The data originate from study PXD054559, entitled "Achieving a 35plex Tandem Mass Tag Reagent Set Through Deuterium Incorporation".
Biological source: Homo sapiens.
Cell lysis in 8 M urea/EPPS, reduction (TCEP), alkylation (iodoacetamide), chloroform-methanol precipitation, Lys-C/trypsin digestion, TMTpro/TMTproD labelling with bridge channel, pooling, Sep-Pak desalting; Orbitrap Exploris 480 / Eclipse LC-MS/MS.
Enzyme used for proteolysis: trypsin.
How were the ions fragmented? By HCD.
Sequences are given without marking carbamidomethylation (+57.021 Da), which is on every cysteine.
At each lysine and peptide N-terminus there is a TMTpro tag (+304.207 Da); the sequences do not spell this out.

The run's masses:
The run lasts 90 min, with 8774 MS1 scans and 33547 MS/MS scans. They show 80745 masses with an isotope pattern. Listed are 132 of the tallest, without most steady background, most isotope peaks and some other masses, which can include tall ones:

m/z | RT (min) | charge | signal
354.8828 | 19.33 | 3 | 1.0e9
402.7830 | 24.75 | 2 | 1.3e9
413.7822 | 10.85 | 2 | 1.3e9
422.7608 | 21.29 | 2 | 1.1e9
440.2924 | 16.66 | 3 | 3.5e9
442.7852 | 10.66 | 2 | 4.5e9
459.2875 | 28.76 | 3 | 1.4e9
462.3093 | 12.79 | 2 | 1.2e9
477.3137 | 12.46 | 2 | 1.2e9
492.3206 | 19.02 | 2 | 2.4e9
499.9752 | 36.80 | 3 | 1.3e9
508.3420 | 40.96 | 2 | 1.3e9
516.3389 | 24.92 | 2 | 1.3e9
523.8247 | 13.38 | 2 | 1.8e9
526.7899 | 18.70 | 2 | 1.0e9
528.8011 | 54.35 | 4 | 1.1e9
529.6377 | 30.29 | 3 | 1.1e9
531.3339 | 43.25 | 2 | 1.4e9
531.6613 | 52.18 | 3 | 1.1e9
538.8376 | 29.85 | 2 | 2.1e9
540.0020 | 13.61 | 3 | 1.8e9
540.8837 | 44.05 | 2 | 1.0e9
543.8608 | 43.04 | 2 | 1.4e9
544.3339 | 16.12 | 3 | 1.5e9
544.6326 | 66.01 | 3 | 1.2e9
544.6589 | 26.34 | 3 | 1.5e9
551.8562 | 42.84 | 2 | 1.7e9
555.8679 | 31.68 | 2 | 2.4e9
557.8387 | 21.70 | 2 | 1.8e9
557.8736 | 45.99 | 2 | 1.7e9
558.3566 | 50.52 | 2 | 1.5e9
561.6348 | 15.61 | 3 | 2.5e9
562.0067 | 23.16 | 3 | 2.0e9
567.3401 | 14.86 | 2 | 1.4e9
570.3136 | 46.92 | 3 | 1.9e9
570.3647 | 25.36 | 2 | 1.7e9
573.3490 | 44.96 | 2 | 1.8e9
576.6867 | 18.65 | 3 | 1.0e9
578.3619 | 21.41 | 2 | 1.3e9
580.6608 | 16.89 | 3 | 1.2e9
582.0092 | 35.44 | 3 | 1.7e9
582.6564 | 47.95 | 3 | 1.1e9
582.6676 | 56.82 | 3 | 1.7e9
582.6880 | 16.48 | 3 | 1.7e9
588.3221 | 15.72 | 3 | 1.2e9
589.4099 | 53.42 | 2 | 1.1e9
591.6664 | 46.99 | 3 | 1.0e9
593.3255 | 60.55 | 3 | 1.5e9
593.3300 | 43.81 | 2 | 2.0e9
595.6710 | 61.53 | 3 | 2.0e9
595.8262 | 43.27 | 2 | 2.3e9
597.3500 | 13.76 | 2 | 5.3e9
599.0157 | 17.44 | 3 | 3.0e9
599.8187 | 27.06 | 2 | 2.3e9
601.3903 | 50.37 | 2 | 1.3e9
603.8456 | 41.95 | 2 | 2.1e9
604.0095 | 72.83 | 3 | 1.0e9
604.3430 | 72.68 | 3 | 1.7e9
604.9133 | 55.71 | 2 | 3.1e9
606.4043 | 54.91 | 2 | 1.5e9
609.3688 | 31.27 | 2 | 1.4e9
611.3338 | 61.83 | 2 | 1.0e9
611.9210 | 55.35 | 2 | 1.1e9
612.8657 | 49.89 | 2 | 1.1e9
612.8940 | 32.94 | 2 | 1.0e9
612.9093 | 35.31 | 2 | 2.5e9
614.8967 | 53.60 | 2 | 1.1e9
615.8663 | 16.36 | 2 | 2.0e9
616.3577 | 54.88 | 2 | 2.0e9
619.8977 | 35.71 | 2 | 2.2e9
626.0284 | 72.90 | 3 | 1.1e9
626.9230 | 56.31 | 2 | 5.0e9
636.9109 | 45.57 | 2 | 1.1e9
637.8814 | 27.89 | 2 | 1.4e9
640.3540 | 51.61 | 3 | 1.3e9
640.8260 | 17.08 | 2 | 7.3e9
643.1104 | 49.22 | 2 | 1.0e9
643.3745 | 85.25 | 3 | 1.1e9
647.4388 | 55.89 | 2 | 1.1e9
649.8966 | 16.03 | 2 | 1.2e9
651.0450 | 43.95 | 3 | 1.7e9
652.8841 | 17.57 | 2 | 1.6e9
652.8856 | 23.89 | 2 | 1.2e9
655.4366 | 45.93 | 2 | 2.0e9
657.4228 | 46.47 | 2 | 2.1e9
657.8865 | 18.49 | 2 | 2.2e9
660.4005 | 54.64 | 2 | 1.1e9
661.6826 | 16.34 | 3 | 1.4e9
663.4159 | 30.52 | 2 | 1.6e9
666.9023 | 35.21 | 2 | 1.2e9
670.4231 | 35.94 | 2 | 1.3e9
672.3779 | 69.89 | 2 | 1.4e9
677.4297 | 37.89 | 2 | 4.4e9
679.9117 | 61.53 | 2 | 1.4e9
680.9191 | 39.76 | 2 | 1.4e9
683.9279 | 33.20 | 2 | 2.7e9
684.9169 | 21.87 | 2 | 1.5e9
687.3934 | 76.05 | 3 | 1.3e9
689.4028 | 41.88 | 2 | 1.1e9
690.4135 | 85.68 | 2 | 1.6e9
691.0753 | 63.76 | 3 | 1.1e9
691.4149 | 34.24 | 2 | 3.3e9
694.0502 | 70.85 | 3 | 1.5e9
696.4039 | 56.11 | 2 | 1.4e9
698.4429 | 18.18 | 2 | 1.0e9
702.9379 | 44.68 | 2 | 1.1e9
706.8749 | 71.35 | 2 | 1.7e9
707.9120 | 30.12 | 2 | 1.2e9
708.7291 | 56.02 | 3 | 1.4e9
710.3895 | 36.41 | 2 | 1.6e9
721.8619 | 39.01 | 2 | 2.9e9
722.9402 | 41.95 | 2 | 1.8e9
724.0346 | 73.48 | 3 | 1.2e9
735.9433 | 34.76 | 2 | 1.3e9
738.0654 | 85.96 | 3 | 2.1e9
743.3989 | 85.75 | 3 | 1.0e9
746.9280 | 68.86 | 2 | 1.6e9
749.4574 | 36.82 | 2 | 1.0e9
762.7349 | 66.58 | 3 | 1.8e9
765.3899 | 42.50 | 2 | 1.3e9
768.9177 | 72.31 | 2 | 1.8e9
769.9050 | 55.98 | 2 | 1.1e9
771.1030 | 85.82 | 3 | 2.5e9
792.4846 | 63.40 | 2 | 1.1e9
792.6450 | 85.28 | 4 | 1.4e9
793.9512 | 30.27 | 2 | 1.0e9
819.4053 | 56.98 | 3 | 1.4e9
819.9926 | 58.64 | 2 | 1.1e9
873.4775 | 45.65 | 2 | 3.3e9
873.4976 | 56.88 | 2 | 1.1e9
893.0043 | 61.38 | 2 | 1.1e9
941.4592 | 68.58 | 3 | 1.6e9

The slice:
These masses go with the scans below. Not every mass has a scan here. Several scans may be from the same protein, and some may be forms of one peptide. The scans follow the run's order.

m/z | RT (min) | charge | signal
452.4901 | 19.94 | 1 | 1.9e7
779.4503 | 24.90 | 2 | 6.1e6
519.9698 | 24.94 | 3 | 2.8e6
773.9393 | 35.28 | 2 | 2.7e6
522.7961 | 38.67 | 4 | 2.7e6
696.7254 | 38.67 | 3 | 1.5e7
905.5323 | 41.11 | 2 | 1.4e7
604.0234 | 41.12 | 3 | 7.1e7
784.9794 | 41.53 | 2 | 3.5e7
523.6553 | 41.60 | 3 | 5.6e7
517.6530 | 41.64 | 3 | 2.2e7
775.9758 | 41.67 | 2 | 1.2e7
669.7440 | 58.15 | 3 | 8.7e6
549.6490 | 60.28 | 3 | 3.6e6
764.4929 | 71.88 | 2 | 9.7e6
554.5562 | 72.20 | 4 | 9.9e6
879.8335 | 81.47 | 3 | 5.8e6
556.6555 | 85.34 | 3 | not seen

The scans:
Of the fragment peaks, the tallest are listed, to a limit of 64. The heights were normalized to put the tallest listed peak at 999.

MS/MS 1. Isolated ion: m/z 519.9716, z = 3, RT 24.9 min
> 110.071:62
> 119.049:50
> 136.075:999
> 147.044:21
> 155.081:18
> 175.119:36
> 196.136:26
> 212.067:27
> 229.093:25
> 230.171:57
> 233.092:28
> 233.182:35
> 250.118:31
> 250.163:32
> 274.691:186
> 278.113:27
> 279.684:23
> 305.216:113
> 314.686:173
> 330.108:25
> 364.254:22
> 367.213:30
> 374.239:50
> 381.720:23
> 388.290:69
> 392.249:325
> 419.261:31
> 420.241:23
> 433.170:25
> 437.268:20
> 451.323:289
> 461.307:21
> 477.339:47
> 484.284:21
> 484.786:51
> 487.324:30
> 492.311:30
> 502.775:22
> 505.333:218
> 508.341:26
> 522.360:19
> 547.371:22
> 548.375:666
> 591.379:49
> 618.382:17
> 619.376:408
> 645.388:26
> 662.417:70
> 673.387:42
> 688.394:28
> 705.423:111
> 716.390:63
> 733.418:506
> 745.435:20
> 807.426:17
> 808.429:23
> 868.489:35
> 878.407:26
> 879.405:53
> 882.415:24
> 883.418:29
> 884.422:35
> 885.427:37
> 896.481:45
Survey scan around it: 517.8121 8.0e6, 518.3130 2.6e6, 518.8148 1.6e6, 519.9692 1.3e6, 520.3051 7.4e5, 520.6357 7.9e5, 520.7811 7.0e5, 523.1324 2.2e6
Peak assignments: 136.075 = imm Y, 548.375 = y2, 733.418 = b4, 619.376 = b3, 392.249 = b1, 451.323 = y1, 505.333 = b2, 274.691 = y2^2+, 305.216 = tag ion, 705.423 = a4, 662.417 = y3, 716.390 = b4-17, 591.379 = a3, 477.339 = a2, 896.481 = b5, 868.489 = a5, 250.118 = int(NY-28), 487.324 = b2-18, 278.113 = int(NY), 645.388 = y3-17, 229.093 = int(NN), 364.254 = a1
First choice: SINNYNPK (90%)
Source protein: YTH domain-containing family protein 2 (YTHDF2, Q9Y5A9)

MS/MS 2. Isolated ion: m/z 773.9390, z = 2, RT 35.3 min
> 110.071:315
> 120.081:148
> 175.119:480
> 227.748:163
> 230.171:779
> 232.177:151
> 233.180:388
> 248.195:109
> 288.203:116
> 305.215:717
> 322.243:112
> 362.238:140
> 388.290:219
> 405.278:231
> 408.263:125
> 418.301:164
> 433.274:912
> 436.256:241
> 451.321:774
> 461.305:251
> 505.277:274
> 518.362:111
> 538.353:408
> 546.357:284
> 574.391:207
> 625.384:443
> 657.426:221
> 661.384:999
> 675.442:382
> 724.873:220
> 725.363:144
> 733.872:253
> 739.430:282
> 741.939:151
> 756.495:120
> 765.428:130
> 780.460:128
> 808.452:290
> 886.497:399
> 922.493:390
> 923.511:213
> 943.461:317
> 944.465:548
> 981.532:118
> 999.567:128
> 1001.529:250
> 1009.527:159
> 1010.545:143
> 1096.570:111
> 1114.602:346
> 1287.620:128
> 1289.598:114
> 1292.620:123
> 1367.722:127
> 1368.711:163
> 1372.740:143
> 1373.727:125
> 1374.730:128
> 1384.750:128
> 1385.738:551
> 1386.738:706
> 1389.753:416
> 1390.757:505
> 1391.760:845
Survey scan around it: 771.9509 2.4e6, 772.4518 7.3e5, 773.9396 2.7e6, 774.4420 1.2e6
Peak assignments: 661.384 = b3, 433.274 = b1, 451.321 = y1, 305.215 = tag ion, 625.384 = y3, 538.353 = y2, 886.497 = y5, 922.493 = b5, 1114.602 = y7, 808.452 = b4, 546.357 = b2, 739.430 = y4, 1001.529 = y6, 405.278 = a1, 1009.527 = b6, 120.081 = imm F, 765.428 = p-17^2+, 780.460 = a4, 981.532 = a6, 1096.570 = b7, 518.362 = a2
First choice: QLDFNSSK (99%)
Source protein: Coatomer subunit alpha (COPA, P53621)

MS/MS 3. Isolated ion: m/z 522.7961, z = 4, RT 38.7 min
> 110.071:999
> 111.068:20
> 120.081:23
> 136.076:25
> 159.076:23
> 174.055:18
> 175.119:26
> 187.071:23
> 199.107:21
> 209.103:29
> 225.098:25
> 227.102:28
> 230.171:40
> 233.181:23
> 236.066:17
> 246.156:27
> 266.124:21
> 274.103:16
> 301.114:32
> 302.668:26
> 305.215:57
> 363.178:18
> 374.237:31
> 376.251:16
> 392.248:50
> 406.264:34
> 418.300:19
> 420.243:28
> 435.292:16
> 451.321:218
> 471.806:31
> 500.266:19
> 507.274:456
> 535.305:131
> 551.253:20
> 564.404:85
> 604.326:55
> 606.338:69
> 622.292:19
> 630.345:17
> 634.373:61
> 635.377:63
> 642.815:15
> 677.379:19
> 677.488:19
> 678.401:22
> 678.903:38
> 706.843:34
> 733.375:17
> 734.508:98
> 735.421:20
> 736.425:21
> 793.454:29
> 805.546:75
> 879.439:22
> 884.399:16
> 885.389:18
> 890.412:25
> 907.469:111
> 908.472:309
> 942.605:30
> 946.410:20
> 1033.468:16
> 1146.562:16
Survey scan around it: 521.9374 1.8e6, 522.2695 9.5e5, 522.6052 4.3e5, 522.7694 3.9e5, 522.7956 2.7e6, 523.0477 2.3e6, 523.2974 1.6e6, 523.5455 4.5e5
Peak assignments: 110.071 = imm H, 507.274 = b2, 451.321 = y1, 734.508 = y4, 564.404 = y2, 805.546 = y5, 305.215 = tag ion, 604.326 = b3, 392.248 = b1, 301.114 = int(GEN), 471.806 = y6^2+, 942.605 = y6, 209.103 = int(HA), 227.102 = int(PE), 187.071 = int(EG), 159.076 = int(EG-28), 678.401 = y10^2+, 199.107 = int(PE-28), 266.124 = int(HAG), 677.488 = y3, 733.375 = b4, 1146.562 = b8, 1033.468 = b7
First choice: SDPEGENIHAGLLK (99%)
Source protein: Pyridoxal-dependent decarboxylase domain-containing protein 1 (PDXDC1, Q6P996)

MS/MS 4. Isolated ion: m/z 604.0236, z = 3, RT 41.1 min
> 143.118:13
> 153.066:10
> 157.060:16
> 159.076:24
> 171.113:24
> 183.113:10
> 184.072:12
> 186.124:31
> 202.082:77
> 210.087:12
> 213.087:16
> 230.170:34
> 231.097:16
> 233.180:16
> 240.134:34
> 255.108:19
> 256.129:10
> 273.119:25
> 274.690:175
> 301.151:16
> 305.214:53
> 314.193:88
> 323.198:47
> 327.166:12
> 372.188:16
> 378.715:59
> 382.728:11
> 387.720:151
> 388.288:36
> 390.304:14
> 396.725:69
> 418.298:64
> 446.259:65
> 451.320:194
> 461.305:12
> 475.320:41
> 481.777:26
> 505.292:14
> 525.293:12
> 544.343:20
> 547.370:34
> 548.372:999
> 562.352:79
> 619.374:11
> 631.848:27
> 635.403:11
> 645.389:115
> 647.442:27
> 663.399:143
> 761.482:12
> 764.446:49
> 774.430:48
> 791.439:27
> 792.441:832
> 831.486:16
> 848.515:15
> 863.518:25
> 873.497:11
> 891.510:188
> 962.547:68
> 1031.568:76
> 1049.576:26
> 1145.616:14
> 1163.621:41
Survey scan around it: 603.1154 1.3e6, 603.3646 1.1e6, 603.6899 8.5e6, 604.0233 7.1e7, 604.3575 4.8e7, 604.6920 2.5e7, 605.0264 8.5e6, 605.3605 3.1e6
Peak assignments: 548.372 = y2, 792.441 = b5, 451.320 = y1, 891.510 = b6, 274.690 = y2^2+, 663.399 = b4, 645.389 = b4-18, 562.352 = b3, 202.082 = int(SN), 1031.568 = b8-18, 962.547 = b7, 418.298 = b1, 305.214 = tag ion, 764.446 = a5, 774.430 = b5-18, 1163.621 = b9, 475.320 = b2, 647.442 = y3, 1049.576 = b8, 273.119 = int(ASN), 863.518 = a6, 171.113 = int(VA), 159.076 = int(AS), 544.343 = b3-18, 255.108 = int(ASN-18), 372.188 = int(VASN), 213.087 = int(TE-18), 231.097 = int(TE), 831.486 = y5-17, 301.151 = int(SNV), 848.515 = y5, 390.304 = a1, 1145.616 = b9-18, 143.118 = int(VA-28), 184.072 = int(SN-18), 761.482 = y4, 635.403 = a4, 873.497 = b6-18
First choice: LGSTEVASNVPK (99%)
Source protein: YTH domain-containing family protein 2 (YTHDF2, Q9Y5A9)

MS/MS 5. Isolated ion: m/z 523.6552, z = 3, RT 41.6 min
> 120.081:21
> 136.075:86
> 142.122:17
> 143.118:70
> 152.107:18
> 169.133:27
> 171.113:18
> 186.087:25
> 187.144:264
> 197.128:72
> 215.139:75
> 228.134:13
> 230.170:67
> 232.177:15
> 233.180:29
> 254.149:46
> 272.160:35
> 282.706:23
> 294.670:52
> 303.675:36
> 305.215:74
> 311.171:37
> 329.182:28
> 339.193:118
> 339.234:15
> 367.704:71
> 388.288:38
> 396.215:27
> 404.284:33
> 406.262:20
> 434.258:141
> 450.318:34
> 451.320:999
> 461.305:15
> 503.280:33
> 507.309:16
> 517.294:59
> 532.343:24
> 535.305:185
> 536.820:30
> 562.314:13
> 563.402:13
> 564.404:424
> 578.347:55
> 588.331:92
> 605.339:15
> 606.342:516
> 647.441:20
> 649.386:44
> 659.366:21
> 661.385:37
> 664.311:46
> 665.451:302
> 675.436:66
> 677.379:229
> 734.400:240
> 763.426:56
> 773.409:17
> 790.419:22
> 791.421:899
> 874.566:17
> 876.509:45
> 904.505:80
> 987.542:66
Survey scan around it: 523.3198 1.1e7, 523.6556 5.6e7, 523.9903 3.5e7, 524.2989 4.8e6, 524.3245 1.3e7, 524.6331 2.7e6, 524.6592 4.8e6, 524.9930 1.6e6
Peak assignments: 451.320 = y1, 791.421 = b6, 606.342 = b3, 564.404 = y2, 665.451 = y3, 187.144 = int(LT-28), 734.400 = b5, 677.379 = b4, 535.305 = b2, 434.258 = b1, 588.331 = b3-18, 904.505 = b7, 215.139 = int(LT), 305.215 = tag ion, 197.128 = int(LT-18), 143.118 = int(GL-28), 987.542 = b8-18, 517.294 = b2-18, 763.426 = a6, 578.347 = a3, 254.149 = int(GLT-18), 876.509 = a7, 649.386 = a4, 272.160 = int(GLT), 329.182 = int(GGLT), 186.087 = int(AGG), 282.706 = y2^2+, 659.366 = b4-18, 406.262 = a1, 647.441 = y3-18, 171.113 = int(GL), 874.566 = y6-18, 773.409 = b6-18, 507.309 = a2, 228.134 = int(GGL)
First choice: ETAAGGLTLK (99%)
Source protein: Symplekin (SYMPK, Q92797)

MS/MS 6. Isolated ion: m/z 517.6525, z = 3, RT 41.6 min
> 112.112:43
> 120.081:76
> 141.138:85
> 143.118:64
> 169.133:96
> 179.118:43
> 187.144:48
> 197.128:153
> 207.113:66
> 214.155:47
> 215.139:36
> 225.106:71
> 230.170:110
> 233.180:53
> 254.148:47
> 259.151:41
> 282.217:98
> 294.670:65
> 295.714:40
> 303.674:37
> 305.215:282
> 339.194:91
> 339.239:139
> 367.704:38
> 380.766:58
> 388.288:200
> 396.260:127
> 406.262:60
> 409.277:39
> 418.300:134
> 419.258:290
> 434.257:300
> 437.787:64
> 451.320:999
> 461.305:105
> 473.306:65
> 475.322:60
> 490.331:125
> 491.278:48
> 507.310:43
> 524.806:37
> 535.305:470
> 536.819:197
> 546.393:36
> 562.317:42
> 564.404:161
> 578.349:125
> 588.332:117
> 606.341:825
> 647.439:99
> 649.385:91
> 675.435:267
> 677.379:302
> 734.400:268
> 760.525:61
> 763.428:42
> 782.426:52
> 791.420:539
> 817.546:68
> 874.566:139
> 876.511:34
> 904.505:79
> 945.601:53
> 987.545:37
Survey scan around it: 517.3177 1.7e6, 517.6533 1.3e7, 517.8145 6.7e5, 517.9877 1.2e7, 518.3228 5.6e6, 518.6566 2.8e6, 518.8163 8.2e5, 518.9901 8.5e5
Compared with scan 5, the neutral mass is about 18.01 Da lighter. The peaks in common include scan 5's b2, b3, b4, b5, b6, b7, y1 and y2. Moved by the same mass: scan 5's y3 to 647.439.
Peak assignments: 451.320 = y1, 606.341 = b3, 791.420 = b6, 535.305 = b2, 677.379 = b4, 434.257 = b1, 305.215 = tag ion, 734.400 = b5, 564.404 = y2, 197.128 = int(LT[Dehydrated]), 874.566 = y6, 578.349 = a3, 588.332 = b3-18, 647.439 = y3, 169.133 = int(LT[Dehydrated]-28), 649.385 = a4, 904.505 = b7, 817.546 = y5, 473.306 = y7^2+, 437.787 = y6^2+, 760.525 = y4, 406.262 = a1, 380.766 = y4^2+, 945.601 = y7, 254.148 = int(GLT[Dehydrated]), 507.310 = a2, 179.118 = int(LT[Dehydrated]-18), 763.428 = a6, 409.277 = y5^2+, 987.545 = b8, 546.393 = y2-18, 876.511 = a7
First choice: ETAAGGLT[Dehydrated]LK (90%)
Source protein: Symplekin (SYMPK, Q92797)

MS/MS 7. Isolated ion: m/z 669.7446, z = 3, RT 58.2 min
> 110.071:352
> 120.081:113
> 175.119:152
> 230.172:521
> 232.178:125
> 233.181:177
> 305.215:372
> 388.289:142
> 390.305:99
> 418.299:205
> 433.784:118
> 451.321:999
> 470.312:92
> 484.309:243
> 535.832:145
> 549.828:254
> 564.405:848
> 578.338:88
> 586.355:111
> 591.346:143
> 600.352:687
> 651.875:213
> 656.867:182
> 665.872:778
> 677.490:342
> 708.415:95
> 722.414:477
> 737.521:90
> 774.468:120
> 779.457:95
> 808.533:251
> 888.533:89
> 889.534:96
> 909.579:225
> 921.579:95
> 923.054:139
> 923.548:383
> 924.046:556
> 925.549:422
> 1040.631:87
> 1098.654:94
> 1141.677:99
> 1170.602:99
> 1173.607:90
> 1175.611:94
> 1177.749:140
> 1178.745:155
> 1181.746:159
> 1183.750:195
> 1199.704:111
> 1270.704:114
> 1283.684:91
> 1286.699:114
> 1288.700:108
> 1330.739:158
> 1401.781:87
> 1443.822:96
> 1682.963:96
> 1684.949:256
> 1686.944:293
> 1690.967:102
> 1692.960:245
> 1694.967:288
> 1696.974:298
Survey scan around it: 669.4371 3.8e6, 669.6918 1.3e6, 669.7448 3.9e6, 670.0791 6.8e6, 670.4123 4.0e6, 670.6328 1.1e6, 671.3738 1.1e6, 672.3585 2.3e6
Peak assignments: 451.321 = y1, 564.405 = y2, 665.872 = b6^2+, 600.352 = b5^2+, 722.414 = b7^2+, 305.215 = tag ion, 677.490 = y3, 549.828 = b4^2+, 808.533 = y4, 484.309 = b3^2+, 909.579 = y5, 656.867 = b6-18^2+, 1330.739 = b6, 591.346 = b5-18^2+, 433.784 = b2^2+, 1270.704 = y8, 1199.704 = b5, 1141.677 = y7, 1443.822 = b7, 1098.654 = b4, 737.521 = b1
First choice: KETMTMILK (99%)
Source protein: Ribosomal protein S6 kinase alpha-3 (RPS6KA3, P51812)

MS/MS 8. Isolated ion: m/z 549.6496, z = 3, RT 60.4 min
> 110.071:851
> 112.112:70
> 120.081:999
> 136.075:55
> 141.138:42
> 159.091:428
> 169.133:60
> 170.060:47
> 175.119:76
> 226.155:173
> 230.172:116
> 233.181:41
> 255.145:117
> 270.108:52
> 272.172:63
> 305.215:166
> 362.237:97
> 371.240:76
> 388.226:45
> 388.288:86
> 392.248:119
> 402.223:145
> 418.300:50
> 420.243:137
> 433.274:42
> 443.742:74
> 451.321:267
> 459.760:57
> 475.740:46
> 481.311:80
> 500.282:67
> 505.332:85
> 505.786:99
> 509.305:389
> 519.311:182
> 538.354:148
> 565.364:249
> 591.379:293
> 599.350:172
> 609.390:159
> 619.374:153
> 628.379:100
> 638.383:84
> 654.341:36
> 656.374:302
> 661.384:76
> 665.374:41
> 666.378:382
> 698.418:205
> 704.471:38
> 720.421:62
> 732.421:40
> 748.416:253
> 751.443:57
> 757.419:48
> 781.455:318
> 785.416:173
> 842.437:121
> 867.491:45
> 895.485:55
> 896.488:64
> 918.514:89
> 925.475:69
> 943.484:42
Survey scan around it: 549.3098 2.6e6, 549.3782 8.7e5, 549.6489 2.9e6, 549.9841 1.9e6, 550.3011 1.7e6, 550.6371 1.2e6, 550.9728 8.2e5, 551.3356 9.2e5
Peak assignments: none
First choice: unassigned

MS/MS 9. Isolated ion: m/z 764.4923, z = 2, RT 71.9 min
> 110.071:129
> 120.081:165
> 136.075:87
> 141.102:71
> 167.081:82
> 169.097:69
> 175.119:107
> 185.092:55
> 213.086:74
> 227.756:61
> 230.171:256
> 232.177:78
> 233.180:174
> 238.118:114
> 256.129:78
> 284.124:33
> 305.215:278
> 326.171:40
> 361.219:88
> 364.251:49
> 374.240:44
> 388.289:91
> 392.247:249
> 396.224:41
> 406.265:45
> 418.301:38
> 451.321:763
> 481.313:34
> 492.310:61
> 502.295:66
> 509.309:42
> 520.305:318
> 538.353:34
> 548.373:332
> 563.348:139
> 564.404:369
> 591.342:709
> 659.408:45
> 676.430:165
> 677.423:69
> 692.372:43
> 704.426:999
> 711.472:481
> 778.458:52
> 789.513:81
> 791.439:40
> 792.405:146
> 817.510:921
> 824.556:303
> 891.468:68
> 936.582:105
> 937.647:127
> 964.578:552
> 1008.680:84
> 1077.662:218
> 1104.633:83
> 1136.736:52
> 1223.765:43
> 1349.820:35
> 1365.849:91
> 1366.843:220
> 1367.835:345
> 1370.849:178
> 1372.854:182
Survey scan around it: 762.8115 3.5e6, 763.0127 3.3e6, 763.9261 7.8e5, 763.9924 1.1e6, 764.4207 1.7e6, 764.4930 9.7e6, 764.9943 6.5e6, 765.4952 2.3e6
Peak assignments: 704.426 = b4, 817.510 = b5, 451.321 = y1, 591.342 = b3, 964.578 = b6, 711.472 = y3, 564.404 = y2, 520.305 = b2, 824.556 = y4, 305.215 = tag ion, 392.247 = b1, 1077.662 = b7, 120.081 = imm F, 676.430 = a4, 563.348 = a3, 937.647 = y5, 936.582 = a6, 1008.680 = y6, 789.513 = a5, 502.295 = b2-18, 492.310 = a2, 1136.736 = y7, 364.251 = a1
First choice: SQALLFIK (99%)
Source protein: Symplekin (SYMPK, Q92797)

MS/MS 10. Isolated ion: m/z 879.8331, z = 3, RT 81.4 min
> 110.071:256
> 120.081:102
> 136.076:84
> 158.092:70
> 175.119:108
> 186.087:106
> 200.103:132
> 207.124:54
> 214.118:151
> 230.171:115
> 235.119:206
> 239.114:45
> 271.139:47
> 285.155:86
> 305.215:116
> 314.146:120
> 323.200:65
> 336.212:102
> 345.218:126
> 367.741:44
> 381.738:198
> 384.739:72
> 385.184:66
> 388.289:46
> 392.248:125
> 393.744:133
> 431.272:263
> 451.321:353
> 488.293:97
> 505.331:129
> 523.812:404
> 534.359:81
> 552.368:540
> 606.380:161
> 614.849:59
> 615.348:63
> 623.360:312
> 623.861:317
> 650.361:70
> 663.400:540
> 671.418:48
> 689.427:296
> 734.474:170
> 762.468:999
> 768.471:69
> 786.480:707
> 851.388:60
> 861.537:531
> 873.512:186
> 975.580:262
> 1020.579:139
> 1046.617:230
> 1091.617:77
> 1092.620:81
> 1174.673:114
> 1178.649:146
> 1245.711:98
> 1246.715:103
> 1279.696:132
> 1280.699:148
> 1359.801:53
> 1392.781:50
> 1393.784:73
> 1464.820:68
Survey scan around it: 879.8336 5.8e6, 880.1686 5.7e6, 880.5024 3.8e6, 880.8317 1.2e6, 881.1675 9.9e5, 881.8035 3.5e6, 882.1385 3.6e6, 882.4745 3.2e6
Peak assignments: 762.468 = b5, 786.480 = y4, 552.368 = y2, 663.400 = b4, 861.537 = b6, 451.321 = y1, 689.427 = y3, 975.580 = b7, 110.071 = imm H, 1046.617 = b8, 235.119 = int(PH), 873.512 = y5, 734.474 = a5, 606.380 = b3, 214.118 = int(VN), 1280.699 = y9 M+1, 1178.649 = y8, 1020.579 = y6, 393.744 = y4^2+, 1279.696 = y9, 200.103 = int(AQ), 505.331 = b2, 345.218 = y3^2+, 392.248 = b1, 314.146 = int(NAQ), 305.215 = tag ion, 1174.673 = b9, 186.087 = int(NA), 1246.715 = b10 M+1, 336.212 = y3-18^2+, 120.081 = imm F, 1245.711 = b10, 285.155 = int(VNA), 1092.620 = y7 M+1, 534.359 = y2-18, 1091.617 = y7, 1393.784 = y10 M+1, 384.739 = y4-18^2+, 158.092 = int(NA-28), 768.471 = y4-18, 385.184 = int(NAQA), 207.124 = int(PH-28), 1392.781 = y10, 671.418 = y3-18, 271.139 = int(AQA), 239.114 = int(HT)
First choice: SLTGVVNAQALTSAFSPHTK (99%)
Source protein: D-3-phosphoglycerate dehydrogenase (PHGDH, O43175)

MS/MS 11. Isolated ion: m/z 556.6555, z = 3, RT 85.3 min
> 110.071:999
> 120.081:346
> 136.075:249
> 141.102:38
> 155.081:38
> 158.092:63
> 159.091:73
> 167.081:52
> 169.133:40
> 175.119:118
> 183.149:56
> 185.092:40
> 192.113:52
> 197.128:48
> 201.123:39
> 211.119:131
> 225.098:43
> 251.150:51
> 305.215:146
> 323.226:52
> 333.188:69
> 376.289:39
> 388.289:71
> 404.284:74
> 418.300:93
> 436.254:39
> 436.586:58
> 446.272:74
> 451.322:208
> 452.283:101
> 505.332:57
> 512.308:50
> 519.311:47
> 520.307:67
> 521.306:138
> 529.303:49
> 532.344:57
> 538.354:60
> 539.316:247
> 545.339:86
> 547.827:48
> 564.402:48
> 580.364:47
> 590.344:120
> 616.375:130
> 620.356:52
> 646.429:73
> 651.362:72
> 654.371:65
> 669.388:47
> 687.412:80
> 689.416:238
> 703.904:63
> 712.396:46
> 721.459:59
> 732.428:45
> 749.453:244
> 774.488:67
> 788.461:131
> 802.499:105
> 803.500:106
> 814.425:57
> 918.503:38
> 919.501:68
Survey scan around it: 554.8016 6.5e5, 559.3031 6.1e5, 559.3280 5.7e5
Peak assignments: 120.081 = imm F, 539.316 = b2, 749.453 = b4, 305.215 = tag ion, 521.306 = b2-18, 788.461 = y8, 616.375 = y6, 175.119 = y1, 452.283 = b1, 545.339 = y5, 687.412 = y7, 446.272 = y4, 333.188 = y3, 919.501 = y9, 158.092 = y1-17, 721.459 = a4
First choice: FSPLMTAAVLGTR (99%)
Source protein: Pyridoxal-dependent decarboxylase domain-containing protein 1 (PDXDC1, Q6P996)

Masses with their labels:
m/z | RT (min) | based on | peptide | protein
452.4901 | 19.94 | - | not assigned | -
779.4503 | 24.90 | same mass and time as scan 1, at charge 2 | SINNYNPK | YTHDF2
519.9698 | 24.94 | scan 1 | SINNYNPK | YTHDF2
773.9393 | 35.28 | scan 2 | QLDFNSSK | COPA
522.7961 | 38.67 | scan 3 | SDPEGENIHAGLLK | PDXDC1
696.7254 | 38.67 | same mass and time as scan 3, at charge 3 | SDPEGENIHAGLLK | PDXDC1
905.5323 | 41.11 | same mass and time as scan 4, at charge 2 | LGSTEVASNVPK | YTHDF2
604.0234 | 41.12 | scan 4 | LGSTEVASNVPK | YTHDF2
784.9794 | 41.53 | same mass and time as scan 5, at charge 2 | ETAAGGLTLK | SYMPK
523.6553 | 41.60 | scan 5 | ETAAGGLTLK | SYMPK
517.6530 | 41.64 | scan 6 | ETAAGGLT[Dehydrated]LK | SYMPK
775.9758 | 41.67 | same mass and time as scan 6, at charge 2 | ETAAGGLT[Dehydrated]LK | SYMPK
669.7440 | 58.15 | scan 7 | KETMTMILK | RPS6KA3
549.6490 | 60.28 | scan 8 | not assigned | -
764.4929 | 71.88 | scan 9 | SQALLFIK | SYMPK
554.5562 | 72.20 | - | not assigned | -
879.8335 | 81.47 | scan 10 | SLTGVVNAQALTSAFSPHTK | PHGDH
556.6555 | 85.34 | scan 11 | FSPLMTAAVLGTR | PDXDC1

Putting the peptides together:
- Scans 1 and 4: 2 peptides of YTH domain-containing family protein 2 (YTHDF2, Q9Y5A9). These scans cover residues 194-205 and 394-401 of its 579 residues.
- Scans 3 and 11: 2 peptides of Pyridoxal-dependent decarboxylase domain-containing protein 1 (PDXDC1, Q6P996). These scans cover residues 459-471 and 537-550 of its 788 residues.
- Scans 5, 6 and 9: 2 peptides of Symplekin (SYMPK, Q92797). These scans cover residues 730-737 and 1230-1239 of its 1274 residues.